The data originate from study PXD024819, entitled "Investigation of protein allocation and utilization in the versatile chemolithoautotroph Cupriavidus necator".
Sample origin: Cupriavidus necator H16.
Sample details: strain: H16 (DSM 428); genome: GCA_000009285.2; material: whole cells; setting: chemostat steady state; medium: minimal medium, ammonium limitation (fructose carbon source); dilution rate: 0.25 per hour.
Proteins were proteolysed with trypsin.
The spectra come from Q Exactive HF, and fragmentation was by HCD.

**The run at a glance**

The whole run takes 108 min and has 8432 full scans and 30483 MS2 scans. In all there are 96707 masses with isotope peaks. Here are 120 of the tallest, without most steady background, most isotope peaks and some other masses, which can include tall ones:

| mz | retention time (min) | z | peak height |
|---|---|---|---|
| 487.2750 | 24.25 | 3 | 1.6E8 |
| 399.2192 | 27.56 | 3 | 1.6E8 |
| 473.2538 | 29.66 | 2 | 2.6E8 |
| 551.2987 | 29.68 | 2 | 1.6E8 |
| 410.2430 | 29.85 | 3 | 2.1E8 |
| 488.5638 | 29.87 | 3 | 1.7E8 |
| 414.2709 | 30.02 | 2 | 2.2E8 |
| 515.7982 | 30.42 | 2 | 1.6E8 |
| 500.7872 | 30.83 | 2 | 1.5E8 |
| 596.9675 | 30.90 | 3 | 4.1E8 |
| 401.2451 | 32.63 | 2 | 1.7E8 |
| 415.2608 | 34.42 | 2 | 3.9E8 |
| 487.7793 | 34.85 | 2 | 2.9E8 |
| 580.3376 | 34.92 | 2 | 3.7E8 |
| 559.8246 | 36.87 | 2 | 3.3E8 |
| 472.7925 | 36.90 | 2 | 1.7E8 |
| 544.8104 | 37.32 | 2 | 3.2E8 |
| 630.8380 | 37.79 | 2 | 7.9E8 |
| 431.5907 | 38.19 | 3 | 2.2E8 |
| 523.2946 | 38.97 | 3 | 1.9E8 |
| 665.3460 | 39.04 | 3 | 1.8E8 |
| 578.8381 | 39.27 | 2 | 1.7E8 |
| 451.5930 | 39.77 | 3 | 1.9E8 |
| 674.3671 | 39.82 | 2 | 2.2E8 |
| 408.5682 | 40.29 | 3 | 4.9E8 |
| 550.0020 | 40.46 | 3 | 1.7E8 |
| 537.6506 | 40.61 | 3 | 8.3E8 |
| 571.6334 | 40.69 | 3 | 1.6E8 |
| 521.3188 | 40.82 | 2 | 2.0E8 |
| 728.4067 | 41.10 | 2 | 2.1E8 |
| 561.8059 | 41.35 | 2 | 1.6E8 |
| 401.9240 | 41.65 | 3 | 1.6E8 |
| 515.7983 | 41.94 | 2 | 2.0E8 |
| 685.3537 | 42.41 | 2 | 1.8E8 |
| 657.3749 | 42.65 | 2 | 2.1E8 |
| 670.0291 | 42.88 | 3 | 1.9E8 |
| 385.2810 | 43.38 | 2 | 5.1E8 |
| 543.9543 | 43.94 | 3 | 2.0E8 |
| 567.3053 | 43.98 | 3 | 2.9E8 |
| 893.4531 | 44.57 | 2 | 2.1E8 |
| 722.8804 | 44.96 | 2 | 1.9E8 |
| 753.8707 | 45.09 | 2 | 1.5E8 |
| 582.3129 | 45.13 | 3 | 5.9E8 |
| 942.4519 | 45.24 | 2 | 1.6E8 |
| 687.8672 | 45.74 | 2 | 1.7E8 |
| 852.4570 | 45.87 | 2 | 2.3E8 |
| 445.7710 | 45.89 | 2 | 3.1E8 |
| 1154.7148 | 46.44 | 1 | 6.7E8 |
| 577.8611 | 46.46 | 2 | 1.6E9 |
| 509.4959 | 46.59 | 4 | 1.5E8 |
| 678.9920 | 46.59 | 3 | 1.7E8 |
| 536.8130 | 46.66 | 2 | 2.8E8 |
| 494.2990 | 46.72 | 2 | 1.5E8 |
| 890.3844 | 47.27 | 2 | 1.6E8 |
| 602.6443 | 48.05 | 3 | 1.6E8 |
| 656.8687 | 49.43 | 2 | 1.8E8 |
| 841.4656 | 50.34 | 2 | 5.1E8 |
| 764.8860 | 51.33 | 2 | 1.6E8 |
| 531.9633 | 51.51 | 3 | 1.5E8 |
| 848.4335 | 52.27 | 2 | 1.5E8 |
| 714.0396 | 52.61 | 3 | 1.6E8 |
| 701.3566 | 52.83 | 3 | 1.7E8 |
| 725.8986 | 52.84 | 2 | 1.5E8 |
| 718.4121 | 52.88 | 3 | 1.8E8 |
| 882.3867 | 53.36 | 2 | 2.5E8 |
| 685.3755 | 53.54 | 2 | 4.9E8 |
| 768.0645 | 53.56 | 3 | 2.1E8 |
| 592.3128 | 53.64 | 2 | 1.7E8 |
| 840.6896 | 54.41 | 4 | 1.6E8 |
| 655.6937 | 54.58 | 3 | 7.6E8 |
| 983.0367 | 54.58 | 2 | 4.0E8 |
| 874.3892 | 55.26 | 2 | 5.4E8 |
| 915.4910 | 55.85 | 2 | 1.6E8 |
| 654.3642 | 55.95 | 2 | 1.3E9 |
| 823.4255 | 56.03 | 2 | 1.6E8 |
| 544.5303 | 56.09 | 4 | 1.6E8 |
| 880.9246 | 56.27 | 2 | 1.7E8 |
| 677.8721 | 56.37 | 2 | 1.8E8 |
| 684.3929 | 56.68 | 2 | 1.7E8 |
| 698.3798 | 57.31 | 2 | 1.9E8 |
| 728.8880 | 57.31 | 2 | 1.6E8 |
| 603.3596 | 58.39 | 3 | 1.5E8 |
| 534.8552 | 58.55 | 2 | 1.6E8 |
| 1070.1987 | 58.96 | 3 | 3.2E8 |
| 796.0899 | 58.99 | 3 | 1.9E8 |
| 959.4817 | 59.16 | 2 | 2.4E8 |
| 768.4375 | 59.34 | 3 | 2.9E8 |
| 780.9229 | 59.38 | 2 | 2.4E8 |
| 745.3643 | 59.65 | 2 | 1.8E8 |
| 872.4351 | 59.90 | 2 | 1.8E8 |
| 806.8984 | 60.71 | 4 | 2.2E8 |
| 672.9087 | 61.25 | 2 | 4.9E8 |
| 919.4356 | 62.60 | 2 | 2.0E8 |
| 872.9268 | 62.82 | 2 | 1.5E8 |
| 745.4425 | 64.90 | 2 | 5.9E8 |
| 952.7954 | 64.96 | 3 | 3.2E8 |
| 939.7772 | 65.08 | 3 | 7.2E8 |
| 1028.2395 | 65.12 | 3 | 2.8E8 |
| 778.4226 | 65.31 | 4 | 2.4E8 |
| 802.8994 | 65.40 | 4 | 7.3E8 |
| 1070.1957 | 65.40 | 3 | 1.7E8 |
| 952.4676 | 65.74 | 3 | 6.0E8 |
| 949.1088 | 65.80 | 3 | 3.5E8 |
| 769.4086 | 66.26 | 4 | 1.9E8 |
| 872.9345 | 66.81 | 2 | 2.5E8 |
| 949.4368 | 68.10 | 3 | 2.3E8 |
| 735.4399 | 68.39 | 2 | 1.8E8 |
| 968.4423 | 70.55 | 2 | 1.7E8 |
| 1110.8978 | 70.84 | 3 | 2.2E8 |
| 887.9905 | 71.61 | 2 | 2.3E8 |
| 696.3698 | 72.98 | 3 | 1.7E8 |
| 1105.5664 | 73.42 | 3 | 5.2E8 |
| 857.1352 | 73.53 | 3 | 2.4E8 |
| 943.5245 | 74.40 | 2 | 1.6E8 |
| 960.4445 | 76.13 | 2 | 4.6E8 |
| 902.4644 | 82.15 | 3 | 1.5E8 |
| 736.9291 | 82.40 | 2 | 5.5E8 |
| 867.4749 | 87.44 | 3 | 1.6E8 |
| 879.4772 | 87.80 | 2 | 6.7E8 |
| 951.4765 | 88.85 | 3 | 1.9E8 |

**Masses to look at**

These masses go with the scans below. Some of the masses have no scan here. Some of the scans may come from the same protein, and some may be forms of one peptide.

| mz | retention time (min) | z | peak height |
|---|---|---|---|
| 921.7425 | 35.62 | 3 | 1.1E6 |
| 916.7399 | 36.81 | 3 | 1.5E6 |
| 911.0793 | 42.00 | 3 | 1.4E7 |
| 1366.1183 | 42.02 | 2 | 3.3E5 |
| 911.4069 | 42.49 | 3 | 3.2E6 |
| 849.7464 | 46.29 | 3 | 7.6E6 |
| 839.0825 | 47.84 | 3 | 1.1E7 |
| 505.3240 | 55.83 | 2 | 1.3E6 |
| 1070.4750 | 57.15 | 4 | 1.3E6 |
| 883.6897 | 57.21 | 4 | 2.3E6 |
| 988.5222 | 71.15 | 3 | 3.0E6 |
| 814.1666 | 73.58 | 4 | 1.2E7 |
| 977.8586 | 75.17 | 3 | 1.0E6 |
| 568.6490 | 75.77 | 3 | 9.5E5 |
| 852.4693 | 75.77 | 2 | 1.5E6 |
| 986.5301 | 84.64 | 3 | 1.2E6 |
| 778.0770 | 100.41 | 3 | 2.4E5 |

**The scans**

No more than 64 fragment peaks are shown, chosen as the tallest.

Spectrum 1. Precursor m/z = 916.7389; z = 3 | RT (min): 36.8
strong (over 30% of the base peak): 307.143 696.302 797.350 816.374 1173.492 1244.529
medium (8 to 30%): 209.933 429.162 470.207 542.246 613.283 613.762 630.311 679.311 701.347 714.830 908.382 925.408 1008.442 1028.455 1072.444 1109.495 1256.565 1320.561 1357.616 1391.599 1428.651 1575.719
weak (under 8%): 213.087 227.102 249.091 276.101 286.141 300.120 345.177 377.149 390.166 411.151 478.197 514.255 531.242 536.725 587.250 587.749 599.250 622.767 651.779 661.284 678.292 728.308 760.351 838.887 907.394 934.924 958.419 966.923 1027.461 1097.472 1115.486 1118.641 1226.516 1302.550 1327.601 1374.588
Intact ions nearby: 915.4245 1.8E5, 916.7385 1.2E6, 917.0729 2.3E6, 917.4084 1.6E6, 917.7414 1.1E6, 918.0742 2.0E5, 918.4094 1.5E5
Annotated peaks: y2 = 307.143, y3 = 470.207, y4 = 599.250, y5 = 696.302, y6 = 797.350, y7 = 925.408, y8 = 1072.444, y8^2+ = 536.725, y9 = 1173.492, y9^2+ = 587.250, y10 = 1320.561, y11 = 1391.599, y16^2+ = 966.923, y19^2+ = 1109.495, b3 = 345.177, b5 = 531.242, b6 = 630.311, b7 = 701.347, b8 = 816.374, b10 = 1028.455, b11 = 1115.486, b12 = 1244.529, b12^2+ = 622.767, b13 = 1357.616, b13^2+ = 679.311, b14 = 1428.651, b14^2+ = 714.830, b15 = 1575.719, b16^2+ = 838.887, y5-18 = 678.292, y7-18 = 907.394, y7-17 = 908.382, y8-64 = 1008.442, y10-64 = 1256.565, y10-18 = 1302.550, y10-18^2+ = 651.779, y11-64 = 1327.601, y16-64^2+ = 934.924, b6-17 = 613.283, b11-18 = 1097.472, b12-18 = 1226.516, b12-18^2+ = 613.762, internal DP = 213.087, internal PE = 227.102, internal TM(ox) = 249.091, internal M(ox)Q = 276.101, internal GEV = 286.141, internal PN(deam)S = 300.120, internal TM(ox)Q = 377.149, internal PEY = 390.166, internal PN(deam)SE = 429.162, internal TM(ox)QT = 478.197, internal PN(deam)SEI = 542.246, y9^2+ isotope = 587.749
Assignment: KTDGEVADPN(deam)SEIAFTM(ox)QTPEYC(cam)K (confidence 95%)

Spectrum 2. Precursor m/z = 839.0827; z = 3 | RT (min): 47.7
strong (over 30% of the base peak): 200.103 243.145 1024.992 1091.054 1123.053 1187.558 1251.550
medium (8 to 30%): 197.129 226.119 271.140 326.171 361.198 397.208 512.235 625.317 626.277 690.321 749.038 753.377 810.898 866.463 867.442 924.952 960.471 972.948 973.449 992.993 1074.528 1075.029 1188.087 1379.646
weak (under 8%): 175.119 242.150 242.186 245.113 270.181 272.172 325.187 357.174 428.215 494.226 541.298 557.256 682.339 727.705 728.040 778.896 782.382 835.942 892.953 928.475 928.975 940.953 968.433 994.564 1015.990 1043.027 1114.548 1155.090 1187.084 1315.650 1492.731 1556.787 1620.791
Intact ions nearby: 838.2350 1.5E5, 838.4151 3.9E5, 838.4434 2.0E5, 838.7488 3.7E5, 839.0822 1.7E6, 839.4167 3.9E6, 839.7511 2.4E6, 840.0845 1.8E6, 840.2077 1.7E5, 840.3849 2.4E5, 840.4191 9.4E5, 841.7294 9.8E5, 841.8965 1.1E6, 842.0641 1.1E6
Annotated peaks: y1 = 175.119, y2 = 361.198, y7 = 968.433, y10 = 1251.550, y10^2+ = 626.277, y11 = 1379.646, y11^2+ = 690.321, y12 = 1492.731, y14 = 1620.791, y14^2+ = 810.898, y15^2+ = 867.442, y16^2+ = 924.952, y17^2+ = 960.471, y18^2+ = 1024.992, y19^2+ = 1074.528, y20^2+ = 1123.053, y22^2+ = 1187.084, b3 = 200.103, b4 = 271.140, y10-64 = 1187.558, y11-64 = 1315.650, y14-64 = 1556.787, y14-64^2+ = 778.896, y16-64^2+ = 892.953, y17-64^2+ = 928.475, y18-64^2+ = 992.993, y18-18^2+ = 1015.990, y20-64^2+ = 1091.054, y20-17^2+ = 1114.548, y22-64^2+ = 1155.090, a4 = 243.145, internal PV = 197.129, internal GAP = 226.119, internal IGA = 242.150, internal LK = 242.186, internal GAPV = 325.187, internal PVE = 326.171, internal ADIG = 357.174, internal APVE = 397.208, internal PVEAD = 512.235, internal PVEADI = 625.317, y17-64^2+ isotope = 928.975, y19^2+ isotope = 1075.029
Assignment: AAGAPVEADIGALKPGEM(ox)MTVEWR (confidence 50%); alternatively AAGAPVEADIGALKPGEMM(ox)TVEWR (confidence 45%)

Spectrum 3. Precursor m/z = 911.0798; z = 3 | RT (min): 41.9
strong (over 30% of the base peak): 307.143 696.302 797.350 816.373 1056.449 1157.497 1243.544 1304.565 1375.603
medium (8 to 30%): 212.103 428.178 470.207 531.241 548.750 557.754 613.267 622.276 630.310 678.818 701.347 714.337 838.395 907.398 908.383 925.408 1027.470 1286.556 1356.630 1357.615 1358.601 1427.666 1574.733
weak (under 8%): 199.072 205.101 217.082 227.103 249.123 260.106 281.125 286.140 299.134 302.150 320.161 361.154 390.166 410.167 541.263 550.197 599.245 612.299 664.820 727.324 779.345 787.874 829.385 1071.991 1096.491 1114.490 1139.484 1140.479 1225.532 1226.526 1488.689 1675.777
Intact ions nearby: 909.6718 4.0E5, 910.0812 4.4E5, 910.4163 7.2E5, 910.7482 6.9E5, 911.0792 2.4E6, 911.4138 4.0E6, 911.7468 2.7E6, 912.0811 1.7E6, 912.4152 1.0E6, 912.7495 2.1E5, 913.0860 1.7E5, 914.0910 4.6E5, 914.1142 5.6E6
Relative to scan 1, the neutral mass is about 16.98 Da lighter. Recurring here: scan 1's b7, b8, y2, y3, y4, y5, y6 and y7.
Annotated peaks: y2 = 307.143, y3 = 470.207, y4 = 599.245, y5 = 696.302, y6 = 797.350, y7 = 925.408, y8 = 1056.449, y9 = 1157.497, y10 = 1304.565, y11 = 1375.603, y12 = 1488.689, b5 = 531.241, b6 = 630.310, b7 = 701.347, b8 = 816.373, b10 = 1027.470, b11^2+ = 557.754, b12 = 1243.544, b12^2+ = 622.276, b13 = 1356.630, b13^2+ = 678.818, b14 = 1427.666, b14^2+ = 714.337, b15 = 1574.733, b15^2+ = 787.874, b16 = 1675.777, b16^2+ = 838.395, y6-18 = 779.345, y7-18 = 907.398, y7-17 = 908.383, y9-18 = 1139.484, y9-17 = 1140.479, y10-18 = 1286.556, b6-18 = 612.299, b11-18 = 1096.491, b11-18^2+ = 548.750, b12-18 = 1225.532, b12-17 = 1226.526, b12-18^2+ = 613.267, b16-18^2+ = 829.385, internal TD-18 = 199.072, internal PN = 212.103, internal TD = 217.082, internal PE = 227.103, internal FT = 249.123, internal MQ = 260.106, internal PNS-18 = 281.125, internal GEV = 286.140, internal PNS = 299.134, internal AFT-18 = 302.150, internal AFT = 320.161, internal TMQ = 361.154, internal PEY = 390.166, internal PNSE = 428.178, internal PNSEI = 541.263, internal PEYC(cam) = 550.197
Assignment: KTDGEVADPNSEIAFTMQTPEYC(cam)K (confidence 99%)

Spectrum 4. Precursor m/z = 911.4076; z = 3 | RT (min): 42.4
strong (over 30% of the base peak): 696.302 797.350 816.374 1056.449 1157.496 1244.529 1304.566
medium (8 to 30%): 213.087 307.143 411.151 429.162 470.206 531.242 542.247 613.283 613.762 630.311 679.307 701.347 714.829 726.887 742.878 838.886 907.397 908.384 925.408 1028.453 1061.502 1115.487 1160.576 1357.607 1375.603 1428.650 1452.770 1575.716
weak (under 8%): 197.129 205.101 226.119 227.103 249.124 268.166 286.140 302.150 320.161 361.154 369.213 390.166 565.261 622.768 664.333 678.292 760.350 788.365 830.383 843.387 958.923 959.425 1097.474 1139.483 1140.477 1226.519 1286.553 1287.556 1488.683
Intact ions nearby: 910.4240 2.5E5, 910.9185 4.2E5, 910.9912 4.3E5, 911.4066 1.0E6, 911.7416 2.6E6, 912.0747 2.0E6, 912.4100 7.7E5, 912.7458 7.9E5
Against scan 3, this peptide measures about 0.98 Da heavier. The peaks in common include scan 3's y5, y6, y7, y8, y9, y10, y11 and y12. Moved by the same mass, divided by the ion's charge: scan 3's b10 to 1028.453, b12 to 1244.529, b12^2+ to 622.768, b13 to 1357.607, b13^2+ to 679.307.
Annotated peaks: y2 = 307.143, y3 = 470.206, y5 = 696.302, y6 = 797.350, y7 = 925.408, y8 = 1056.449, y9 = 1157.496, y10 = 1304.566, y11 = 1375.603, y12 = 1488.683, y16^2+ = 958.923, b5 = 531.242, b6 = 630.311, b7 = 701.347, b8 = 816.374, b10 = 1028.453, b11 = 1115.487, b12 = 1244.529, b12^2+ = 622.768, b13 = 1357.607, b13^2+ = 679.307, b14 = 1428.650, b14^2+ = 714.829, b15 = 1575.716, b15^2+ = 788.365, b16^2+ = 838.886, y5-18 = 678.292, y7-18 = 907.397, y7-17 = 908.384, y9-18 = 1139.483, y9-17 = 1140.477, y10-18 = 1286.553, b6-17 = 613.283, b11-18 = 1097.474, b12-18 = 1226.519, b12-18^2+ = 613.762, b18-18^2+ = 959.425, internal DP = 213.087, internal PE = 227.103, internal FT = 249.124, internal GEV = 286.140, internal AFT-18 = 302.150, internal AFT = 320.161, internal TMQ = 361.154, internal PEY = 390.166, internal PN(deam)SE = 429.162, internal PN(deam)SEI = 542.247, y10-18 isotope = 1287.556
Assignment: KTDGEVADPN(deam)SEIAFTMQTPEYC(cam)K (confidence 98%)

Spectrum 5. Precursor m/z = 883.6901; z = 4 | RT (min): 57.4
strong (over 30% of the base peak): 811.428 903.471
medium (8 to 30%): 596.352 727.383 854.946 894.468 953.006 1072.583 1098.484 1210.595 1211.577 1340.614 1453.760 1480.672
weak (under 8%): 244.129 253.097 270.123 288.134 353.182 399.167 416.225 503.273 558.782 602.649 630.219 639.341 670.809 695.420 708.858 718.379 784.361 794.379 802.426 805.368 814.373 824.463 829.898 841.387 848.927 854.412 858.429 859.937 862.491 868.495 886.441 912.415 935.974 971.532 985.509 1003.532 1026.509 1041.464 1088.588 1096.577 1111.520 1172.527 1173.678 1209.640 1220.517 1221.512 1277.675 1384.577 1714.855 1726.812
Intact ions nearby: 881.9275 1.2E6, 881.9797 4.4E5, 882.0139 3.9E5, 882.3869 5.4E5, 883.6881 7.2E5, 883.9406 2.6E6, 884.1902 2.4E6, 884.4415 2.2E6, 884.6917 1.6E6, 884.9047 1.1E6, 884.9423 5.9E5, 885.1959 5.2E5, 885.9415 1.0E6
Annotated peaks: y5 = 596.352, y6 = 695.420, y7 = 824.463, y8 = 971.532, y9 = 1072.583, y10 = 1209.640, y12 = 1453.760, y12^2+ = 727.383, y14^2+ = 811.428, y15^2+ = 854.946, y16^2+ = 903.471, y16^3+ = 602.649, y17^2+ = 953.006, y18^2+ = 1003.532, y19^2+ = 1096.577, b7 = 784.361, b8 = 841.387, b9 = 912.415, b10 = 1041.464, b11 = 1098.484, b12 = 1211.577, b13 = 1340.614, b13^2+ = 670.809, b15^2+ = 814.373, b16 = 1726.812, b24^3+ = 854.412, y12-18^2+ = 718.379, y14-18^2+ = 802.426, y16-18^2+ = 894.468, b15-18^2+ = 805.368, internal DK = 244.129, internal WT-18 = 270.123, internal WT = 288.134, internal PSPA = 353.182, internal PWD = 399.167
Assignment: AADKPWDGAEGLEWTVPSPAPFHTFEVPPQVR (confidence 99%)

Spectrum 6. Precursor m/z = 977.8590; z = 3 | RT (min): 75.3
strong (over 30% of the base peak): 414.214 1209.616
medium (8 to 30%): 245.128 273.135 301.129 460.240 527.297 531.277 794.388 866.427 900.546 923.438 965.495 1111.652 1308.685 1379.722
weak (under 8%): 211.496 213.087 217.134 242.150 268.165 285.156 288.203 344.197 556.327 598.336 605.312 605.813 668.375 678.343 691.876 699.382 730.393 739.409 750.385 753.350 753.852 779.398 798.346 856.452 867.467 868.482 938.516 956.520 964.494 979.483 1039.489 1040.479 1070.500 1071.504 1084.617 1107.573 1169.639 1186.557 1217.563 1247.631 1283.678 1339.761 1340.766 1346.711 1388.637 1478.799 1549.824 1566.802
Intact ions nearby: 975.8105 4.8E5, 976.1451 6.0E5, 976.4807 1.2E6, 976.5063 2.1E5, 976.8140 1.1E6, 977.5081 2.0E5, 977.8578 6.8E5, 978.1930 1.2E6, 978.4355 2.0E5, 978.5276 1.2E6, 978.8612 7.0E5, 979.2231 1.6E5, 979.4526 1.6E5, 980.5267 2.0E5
Annotated peaks: y4 = 460.240, y5 = 531.277, y6 = 678.343, y7 = 779.398, y8 = 866.427, y9 = 965.495, y11 = 1209.616, y11^2+ = 605.312, y12 = 1308.685, y13 = 1379.722, y14 = 1478.799, y15 = 1549.824, b2 = 301.129, b3 = 414.214, b4 = 527.297, b5 = 598.336, b6 = 699.382, b9 = 956.520, b12 = 1169.639, b14 = 1283.678, b8-18 = 867.467, b9-18 = 938.516, a2 = 273.135, internal PF-28 = 217.134, internal AVA = 242.150, internal PF = 245.128, internal AVP = 268.165, internal VAGG = 285.156, internal VPF = 344.197, y11^2+ isotope = 605.813
Assignment: NWLIATSVAGGVGGVAVAVPFVSTFAPSEK (confidence 99%)

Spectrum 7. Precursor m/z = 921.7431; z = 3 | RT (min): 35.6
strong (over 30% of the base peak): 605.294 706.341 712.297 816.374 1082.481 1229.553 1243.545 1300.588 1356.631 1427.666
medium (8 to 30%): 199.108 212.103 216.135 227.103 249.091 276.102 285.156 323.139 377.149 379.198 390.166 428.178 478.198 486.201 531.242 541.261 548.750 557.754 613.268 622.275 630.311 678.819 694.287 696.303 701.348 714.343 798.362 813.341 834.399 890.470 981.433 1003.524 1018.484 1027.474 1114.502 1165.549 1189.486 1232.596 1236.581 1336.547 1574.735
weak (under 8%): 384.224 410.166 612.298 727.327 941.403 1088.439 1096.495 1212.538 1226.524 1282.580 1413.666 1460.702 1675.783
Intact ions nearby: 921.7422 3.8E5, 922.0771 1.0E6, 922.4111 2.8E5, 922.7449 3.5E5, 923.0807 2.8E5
Annotated peaks: none
Assignment: no peptide assigned

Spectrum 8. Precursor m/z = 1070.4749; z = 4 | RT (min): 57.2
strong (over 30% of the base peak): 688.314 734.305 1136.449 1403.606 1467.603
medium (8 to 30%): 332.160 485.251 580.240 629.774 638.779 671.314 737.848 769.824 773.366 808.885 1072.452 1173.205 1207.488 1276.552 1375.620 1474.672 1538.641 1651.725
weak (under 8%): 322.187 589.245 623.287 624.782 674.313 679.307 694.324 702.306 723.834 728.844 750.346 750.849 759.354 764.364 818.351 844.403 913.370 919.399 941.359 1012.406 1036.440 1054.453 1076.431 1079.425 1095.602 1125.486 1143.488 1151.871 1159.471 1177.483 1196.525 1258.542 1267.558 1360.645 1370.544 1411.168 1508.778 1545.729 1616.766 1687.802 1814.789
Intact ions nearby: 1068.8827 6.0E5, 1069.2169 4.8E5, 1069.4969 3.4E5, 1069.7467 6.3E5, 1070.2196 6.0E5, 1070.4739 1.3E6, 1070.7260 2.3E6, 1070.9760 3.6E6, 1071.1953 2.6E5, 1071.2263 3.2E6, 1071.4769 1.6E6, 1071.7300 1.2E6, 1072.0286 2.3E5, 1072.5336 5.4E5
Annotated peaks: none
Assignment: none found

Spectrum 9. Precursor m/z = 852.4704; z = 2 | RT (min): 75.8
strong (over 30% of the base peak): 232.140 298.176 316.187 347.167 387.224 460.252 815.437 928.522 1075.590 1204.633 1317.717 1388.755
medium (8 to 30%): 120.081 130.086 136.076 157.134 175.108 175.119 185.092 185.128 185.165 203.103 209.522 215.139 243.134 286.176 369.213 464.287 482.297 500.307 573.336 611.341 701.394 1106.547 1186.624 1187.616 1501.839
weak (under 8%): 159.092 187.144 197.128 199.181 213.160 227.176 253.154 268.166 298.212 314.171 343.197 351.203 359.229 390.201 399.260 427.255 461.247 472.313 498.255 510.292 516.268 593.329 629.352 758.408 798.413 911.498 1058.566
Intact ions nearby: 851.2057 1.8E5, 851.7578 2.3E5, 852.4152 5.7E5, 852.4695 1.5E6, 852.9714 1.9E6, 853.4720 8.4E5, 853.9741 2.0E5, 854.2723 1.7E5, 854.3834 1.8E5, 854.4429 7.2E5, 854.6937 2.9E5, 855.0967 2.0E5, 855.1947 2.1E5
Annotated peaks: y1 = 175.119, y2 = 232.140, y3 = 347.167, y4 = 460.252, y5 = 573.336, y6 = 701.394, y7 = 815.437, y8 = 928.522, y9 = 1075.590, y10 = 1204.633, y11 = 1317.717, y12 = 1388.755, y13 = 1501.839, b2 = 203.103, b3 = 316.187, b4 = 387.224, b5 = 500.307, b6 = 629.352, y7-17 = 798.413, y8-17 = 911.498, y9-17 = 1058.566, y10-18 = 1186.624, y10-17 = 1187.616, b2-18 = 185.092, b3-18 = 298.176, b4-18 = 369.213, b5-18 = 482.297, b6-18 = 611.341, b7-18 = 758.408, a2 = 175.108, a4 = 359.229, a5 = 472.313, internal LA-28 = 157.134, internal LA = 185.128, internal TL-28 = 187.144, internal TL-18 = 197.128, internal IL-28 = 199.181, internal TL = 215.139, internal IL = 227.176, internal LE = 243.134, internal TLA-18 = 268.166, internal TLA = 286.176, internal LAL = 298.212, internal ALE = 314.171, internal LEF = 390.201, internal TLAL = 399.260, internal LALE = 427.255, immonium F = 120.081
Assignment: TTLALEFLNQILDGR (confidence 99%)

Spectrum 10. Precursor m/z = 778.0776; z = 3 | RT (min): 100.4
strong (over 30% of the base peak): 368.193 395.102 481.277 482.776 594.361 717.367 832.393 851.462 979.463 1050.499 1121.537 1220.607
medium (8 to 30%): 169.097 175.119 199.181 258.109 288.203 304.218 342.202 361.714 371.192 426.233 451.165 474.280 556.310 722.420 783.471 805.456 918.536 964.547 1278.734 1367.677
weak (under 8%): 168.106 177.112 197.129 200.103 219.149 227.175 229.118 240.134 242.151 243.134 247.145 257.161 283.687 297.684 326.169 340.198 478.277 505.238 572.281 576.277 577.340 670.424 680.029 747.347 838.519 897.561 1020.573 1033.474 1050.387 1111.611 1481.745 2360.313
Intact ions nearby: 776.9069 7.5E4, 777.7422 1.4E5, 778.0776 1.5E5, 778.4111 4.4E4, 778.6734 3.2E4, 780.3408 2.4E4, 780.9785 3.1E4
Annotated peaks: none
Assignment: none found

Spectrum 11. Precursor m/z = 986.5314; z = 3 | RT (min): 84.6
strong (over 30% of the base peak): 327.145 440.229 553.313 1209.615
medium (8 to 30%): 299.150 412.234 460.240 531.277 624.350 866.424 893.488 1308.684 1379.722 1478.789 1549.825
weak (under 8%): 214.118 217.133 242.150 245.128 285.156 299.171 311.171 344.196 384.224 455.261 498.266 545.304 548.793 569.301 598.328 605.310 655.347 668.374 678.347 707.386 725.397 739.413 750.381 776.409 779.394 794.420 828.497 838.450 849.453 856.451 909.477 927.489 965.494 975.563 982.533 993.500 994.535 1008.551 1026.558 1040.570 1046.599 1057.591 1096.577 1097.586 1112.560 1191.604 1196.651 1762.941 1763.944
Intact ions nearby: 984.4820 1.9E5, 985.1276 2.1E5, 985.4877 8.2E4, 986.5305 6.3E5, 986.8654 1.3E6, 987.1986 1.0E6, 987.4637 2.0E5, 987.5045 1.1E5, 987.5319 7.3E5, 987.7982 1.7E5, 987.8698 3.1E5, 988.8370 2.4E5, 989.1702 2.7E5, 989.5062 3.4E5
Against scan 6, the neutral mass is about 26.02 Da heavier. The peaks in common include scan 6's y8, y9, y11, y11^2+, y12, y13, y14 and y15. Shifted by that mass: that scan's b2 to 327.145, b3 to 440.229, b4 to 553.313, b5 to 624.350, b6 to 725.397.
Annotated peaks: y4 = 460.240, y5 = 531.277, y6 = 678.347, y7 = 779.394, y8 = 866.424, y9 = 965.494, y10 = 1112.560, y11 = 1209.615, y11^2+ = 605.310, y12 = 1308.684, y13 = 1379.722, y14 = 1478.789, y15 = 1549.825, y18 = 1762.941, b2 = 327.145, b3 = 440.229, b4 = 553.313, b5 = 624.350, b6 = 725.397, b9 = 982.533, b11 = 1096.577, y11-18 = 1191.604, b6-18 = 707.386, b7-18 = 794.420, b8-18 = 893.488, a2 = 299.150, a3 = 412.234, internal GGV = 214.118, internal PF-28 = 217.133, internal AVA = 242.150, internal PF = 245.128, internal VAGG = 285.156, internal VPF = 344.196, b11 isotope = 1097.586, y18 isotope = 1763.944
Assignment: (+26)-NWLIATSVAGGVGGVAVAVPFVSTFAPSEK (confidence 90%)

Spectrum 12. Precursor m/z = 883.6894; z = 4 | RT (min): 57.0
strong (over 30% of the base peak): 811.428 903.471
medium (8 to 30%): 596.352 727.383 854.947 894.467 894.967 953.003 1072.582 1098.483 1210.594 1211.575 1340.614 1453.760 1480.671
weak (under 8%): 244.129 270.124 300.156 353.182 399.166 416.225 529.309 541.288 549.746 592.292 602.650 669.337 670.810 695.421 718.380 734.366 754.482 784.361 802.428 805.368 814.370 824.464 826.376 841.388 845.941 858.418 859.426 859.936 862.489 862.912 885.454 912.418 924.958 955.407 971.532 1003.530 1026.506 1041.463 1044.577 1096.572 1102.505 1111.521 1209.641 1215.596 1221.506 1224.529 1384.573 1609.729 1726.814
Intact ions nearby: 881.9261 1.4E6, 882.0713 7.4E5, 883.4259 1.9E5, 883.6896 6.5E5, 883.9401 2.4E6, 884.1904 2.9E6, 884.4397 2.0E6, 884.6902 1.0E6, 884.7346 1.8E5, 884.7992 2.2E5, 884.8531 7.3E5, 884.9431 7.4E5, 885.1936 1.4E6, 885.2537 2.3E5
The same precursor as scan 5 and at about the same time. Recurring here: that scan's y12^2+, y14^2+, y15^2+, y16^2+, y16^3+, y17^2+, y18^2+ and y19^2+.
Annotated peaks: y5 = 596.352, y6 = 695.421, y7 = 824.464, y8 = 971.532, y9 = 1072.582, y10 = 1209.641, y12 = 1453.760, y12^2+ = 727.383, y14^2+ = 811.428, y14^3+ = 541.288, y15^2+ = 854.947, y16^2+ = 903.471, y16^3+ = 602.650, y17^2+ = 953.003, y18^2+ = 1003.530, y19^2+ = 1096.572, b6 = 669.337, b7 = 784.361, b8 = 841.388, b9 = 912.418, b10 = 1041.463, b11 = 1098.483, b11^2+ = 549.746, b12 = 1211.575, b13 = 1340.614, b13^2+ = 670.810, b15^2+ = 814.370, b16 = 1726.814, y12-18^2+ = 718.380, y14-18^2+ = 802.428, y15-18^2+ = 845.941, y16-18^2+ = 894.467, b15-18 = 1609.729, b15-18^2+ = 805.368, internal DK = 244.129, internal EGL = 300.156, internal PSPA = 353.182, internal PWD = 399.166, y16-18^2+ isotope = 894.967
Assignment: AADKPWDGAEGLEWTVPSPAPFHTFEVPPQVR (confidence 99%)

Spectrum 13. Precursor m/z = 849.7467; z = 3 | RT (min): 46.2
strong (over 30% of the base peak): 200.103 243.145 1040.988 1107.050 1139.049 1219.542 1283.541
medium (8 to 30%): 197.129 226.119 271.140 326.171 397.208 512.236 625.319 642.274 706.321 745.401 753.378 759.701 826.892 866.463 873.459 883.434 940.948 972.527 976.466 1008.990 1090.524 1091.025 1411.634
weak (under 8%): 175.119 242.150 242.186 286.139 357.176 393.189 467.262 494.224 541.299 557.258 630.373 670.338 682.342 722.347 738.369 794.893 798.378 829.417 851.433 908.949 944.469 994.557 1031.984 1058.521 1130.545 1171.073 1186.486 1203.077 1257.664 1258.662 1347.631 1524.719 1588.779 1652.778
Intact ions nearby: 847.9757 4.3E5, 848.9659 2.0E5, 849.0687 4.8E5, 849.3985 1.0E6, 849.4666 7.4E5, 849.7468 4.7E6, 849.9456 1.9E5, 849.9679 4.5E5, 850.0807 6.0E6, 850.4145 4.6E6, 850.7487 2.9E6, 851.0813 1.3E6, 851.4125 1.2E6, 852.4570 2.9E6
Annotated peaks: y1 = 175.119, y2 = 393.189, y5 = 722.347, y9 = 1186.486, y10 = 1283.541, y10^2+ = 642.274, y11 = 1411.634, y11^2+ = 706.321, y12 = 1524.719, y13^2+ = 798.378, y14 = 1652.778, y14^2+ = 826.892, y15^2+ = 883.434, y16^2+ = 940.948, y17^2+ = 976.466, y18^2+ = 1040.988, y19^2+ = 1090.524, y20^2+ = 1139.049, y22^2+ = 1203.077, b3 = 200.103, b4 = 271.140, b6 = 467.262, y10-64 = 1219.542, y11-64 = 1347.631, y14-64 = 1588.779, y14-64^2+ = 794.893, y15-64^2+ = 851.433, y16-64^2+ = 908.949, y17-64^2+ = 944.469, y18-64^2+ = 1008.990, y18-18^2+ = 1031.984, y19-64^2+ = 1058.521, y20-64^2+ = 1107.050, y20-17^2+ = 1130.545, y22-64^2+ = 1171.073, a4 = 243.145, internal PV = 197.129, internal GAP = 226.119, internal IGA = 242.150, internal LK = 242.186, internal DIG = 286.139, internal PVE = 326.171, internal ADIG = 357.176, internal APVE = 397.208, internal PVEAD = 512.236, internal PVEADI = 625.319, y19^2+ isotope = 1091.025
Assignment: AAGAPVEADIGALKPGEM(ox)MTVEW(diox)R (confidence 50%); alternatively AAGAPVEADIGALKPGEMM(ox)TVEW(diox)R (confidence 40%)

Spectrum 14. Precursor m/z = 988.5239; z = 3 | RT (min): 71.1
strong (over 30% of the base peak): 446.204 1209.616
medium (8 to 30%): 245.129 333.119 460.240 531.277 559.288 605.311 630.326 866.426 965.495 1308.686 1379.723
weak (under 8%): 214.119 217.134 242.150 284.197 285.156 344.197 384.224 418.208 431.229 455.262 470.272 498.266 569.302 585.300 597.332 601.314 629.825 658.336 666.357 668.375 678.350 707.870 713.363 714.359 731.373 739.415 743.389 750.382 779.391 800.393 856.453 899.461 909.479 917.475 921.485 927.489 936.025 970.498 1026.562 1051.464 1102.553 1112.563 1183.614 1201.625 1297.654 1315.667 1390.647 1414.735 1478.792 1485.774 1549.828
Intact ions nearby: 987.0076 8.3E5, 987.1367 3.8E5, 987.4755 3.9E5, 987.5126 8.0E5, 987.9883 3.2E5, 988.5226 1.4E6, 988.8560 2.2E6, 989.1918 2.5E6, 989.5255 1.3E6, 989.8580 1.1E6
Compared with scan 6, the neutral mass is about 31.99 Da heavier. Recurring here: that scan's y8, y9, y11, y11^2+, y12, y13, y14 and y15. Moved by the same mass: scan 6's b2 to 333.119, b3 to 446.204, b4 to 559.288, b5 to 630.326, b6 to 731.373.
Annotated peaks: y4 = 460.240, y5 = 531.277, y6 = 678.350, y7 = 779.391, y8 = 866.426, y9 = 965.495, y10 = 1112.563, y11 = 1209.616, y11^2+ = 605.311, y12 = 1308.686, y13 = 1379.723, y14 = 1478.792, y15 = 1549.828, b2 = 333.119, b3 = 446.204, b4 = 559.288, b5 = 630.326, b6 = 731.373, b8 = 917.475, b11 = 1102.553, b12 = 1201.625, b14 = 1315.667, b15 = 1414.735, b16 = 1485.774, b6-18 = 713.363, b7-18 = 800.393, b8-18 = 899.461, b9-18 = 970.498, b12-18 = 1183.614, b14-18 = 1297.654, a3 = 418.208, internal GGV = 214.119, internal PF-28 = 217.134, internal AVA = 242.150, internal PF = 245.129, internal VAGG = 285.156, internal VPF = 344.197, internal PFVS = 431.229
Assignment: NW(diox)LIATSVAGGVGGVAVAVPFVSTFAPSEK (confidence 90%)

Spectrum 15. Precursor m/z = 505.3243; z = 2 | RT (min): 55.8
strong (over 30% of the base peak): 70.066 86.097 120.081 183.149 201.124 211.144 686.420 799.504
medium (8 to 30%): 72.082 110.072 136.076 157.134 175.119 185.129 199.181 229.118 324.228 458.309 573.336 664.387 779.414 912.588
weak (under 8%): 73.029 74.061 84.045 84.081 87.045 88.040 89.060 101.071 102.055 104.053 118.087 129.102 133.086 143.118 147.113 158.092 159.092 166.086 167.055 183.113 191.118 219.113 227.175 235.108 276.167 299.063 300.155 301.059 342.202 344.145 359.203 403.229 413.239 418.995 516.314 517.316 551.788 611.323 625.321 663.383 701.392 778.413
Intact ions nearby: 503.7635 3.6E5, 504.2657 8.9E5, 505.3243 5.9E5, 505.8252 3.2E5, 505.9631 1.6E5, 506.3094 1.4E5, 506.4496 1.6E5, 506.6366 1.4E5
Annotated peaks: y1 = 175.119, y4 = 458.309, y5 = 573.336, y6 = 686.420, y7 = 799.504, y8 = 912.588, b2 = 211.144, b3 = 324.228, y1-17 = 158.092, a2 = 183.149, internal AL-28 = 157.134, internal AL = 185.129, internal LL-28 = 199.181, internal ID-28 = 201.124, internal LL = 227.175, internal ID = 229.118, internal IDA = 300.155, internal LID = 342.202, internal LIDA = 413.239, immonium P = 70.066, immonium V = 72.082, immonium L/I = 86.097, immonium D = 88.040
Assignment: PLLIDALVR (confidence 99%)

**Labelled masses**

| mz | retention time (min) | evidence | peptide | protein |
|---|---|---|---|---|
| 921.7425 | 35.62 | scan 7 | unknown | - |
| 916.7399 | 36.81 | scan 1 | KTDGEVADPN(deam)SEIAFTM(ox)QTPEYC(cam)K | qcrA |
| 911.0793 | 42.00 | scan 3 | KTDGEVADPNSEIAFTMQTPEYC(cam)K | qcrA |
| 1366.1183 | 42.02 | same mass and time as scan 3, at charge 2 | KTDGEVADPNSEIAFTMQTPEYC(cam)K | qcrA |
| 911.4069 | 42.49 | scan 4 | KTDGEVADPN(deam)SEIAFTMQTPEYC(cam)K | qcrA |
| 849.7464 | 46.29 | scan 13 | AAGAPVEADIGALKPGEM(ox)MTVEW(diox)R (site uncertain) | qcrA |
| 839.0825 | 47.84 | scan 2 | AAGAPVEADIGALKPGEM(ox)MTVEWR (site uncertain) | qcrA |
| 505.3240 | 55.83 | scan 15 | PLLIDALVR | Uncharacterized protein (A0AAE5ZG27) |
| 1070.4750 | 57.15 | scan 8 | unknown | - |
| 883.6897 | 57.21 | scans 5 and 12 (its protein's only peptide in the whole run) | AADKPWDGAEGLEWTVPSPAPFHTFEVPPQVR | ctaD (rests on one peptide) |
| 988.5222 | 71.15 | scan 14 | NW(diox)LIATSVAGGVGGVAVAVPFVSTFAPSEK | qcrA |
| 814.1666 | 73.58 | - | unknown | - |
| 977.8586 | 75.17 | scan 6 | NWLIATSVAGGVGGVAVAVPFVSTFAPSEK | qcrA |
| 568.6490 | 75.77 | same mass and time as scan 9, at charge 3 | TTLALEFLNQILDGR | Uncharacterized protein (A0AAE5ZG27) |
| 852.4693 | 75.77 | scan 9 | TTLALEFLNQILDGR | Uncharacterized protein (A0AAE5ZG27) |
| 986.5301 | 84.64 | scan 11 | (+26)-NWLIATSVAGGVGGVAVAVPFVSTFAPSEK | qcrA |
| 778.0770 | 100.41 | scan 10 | unknown | - |

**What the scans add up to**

- Scans 1, 2, 3, 4, 6, 11, 13 and 14: 3 peptides of Ubiquinol-cytochrome c reductase iron-sulfur subunit (qcrA, Q0K6A5). These scans cover residues 16-45, 48-71 and 90-113 of its 205 residues.
- Scans 9 and 15: 2 peptides of Uncharacterized protein (E6A55_16470, A0AAE5ZG27). These scans cover residues 292-306 and 480-488 of its 833 residues.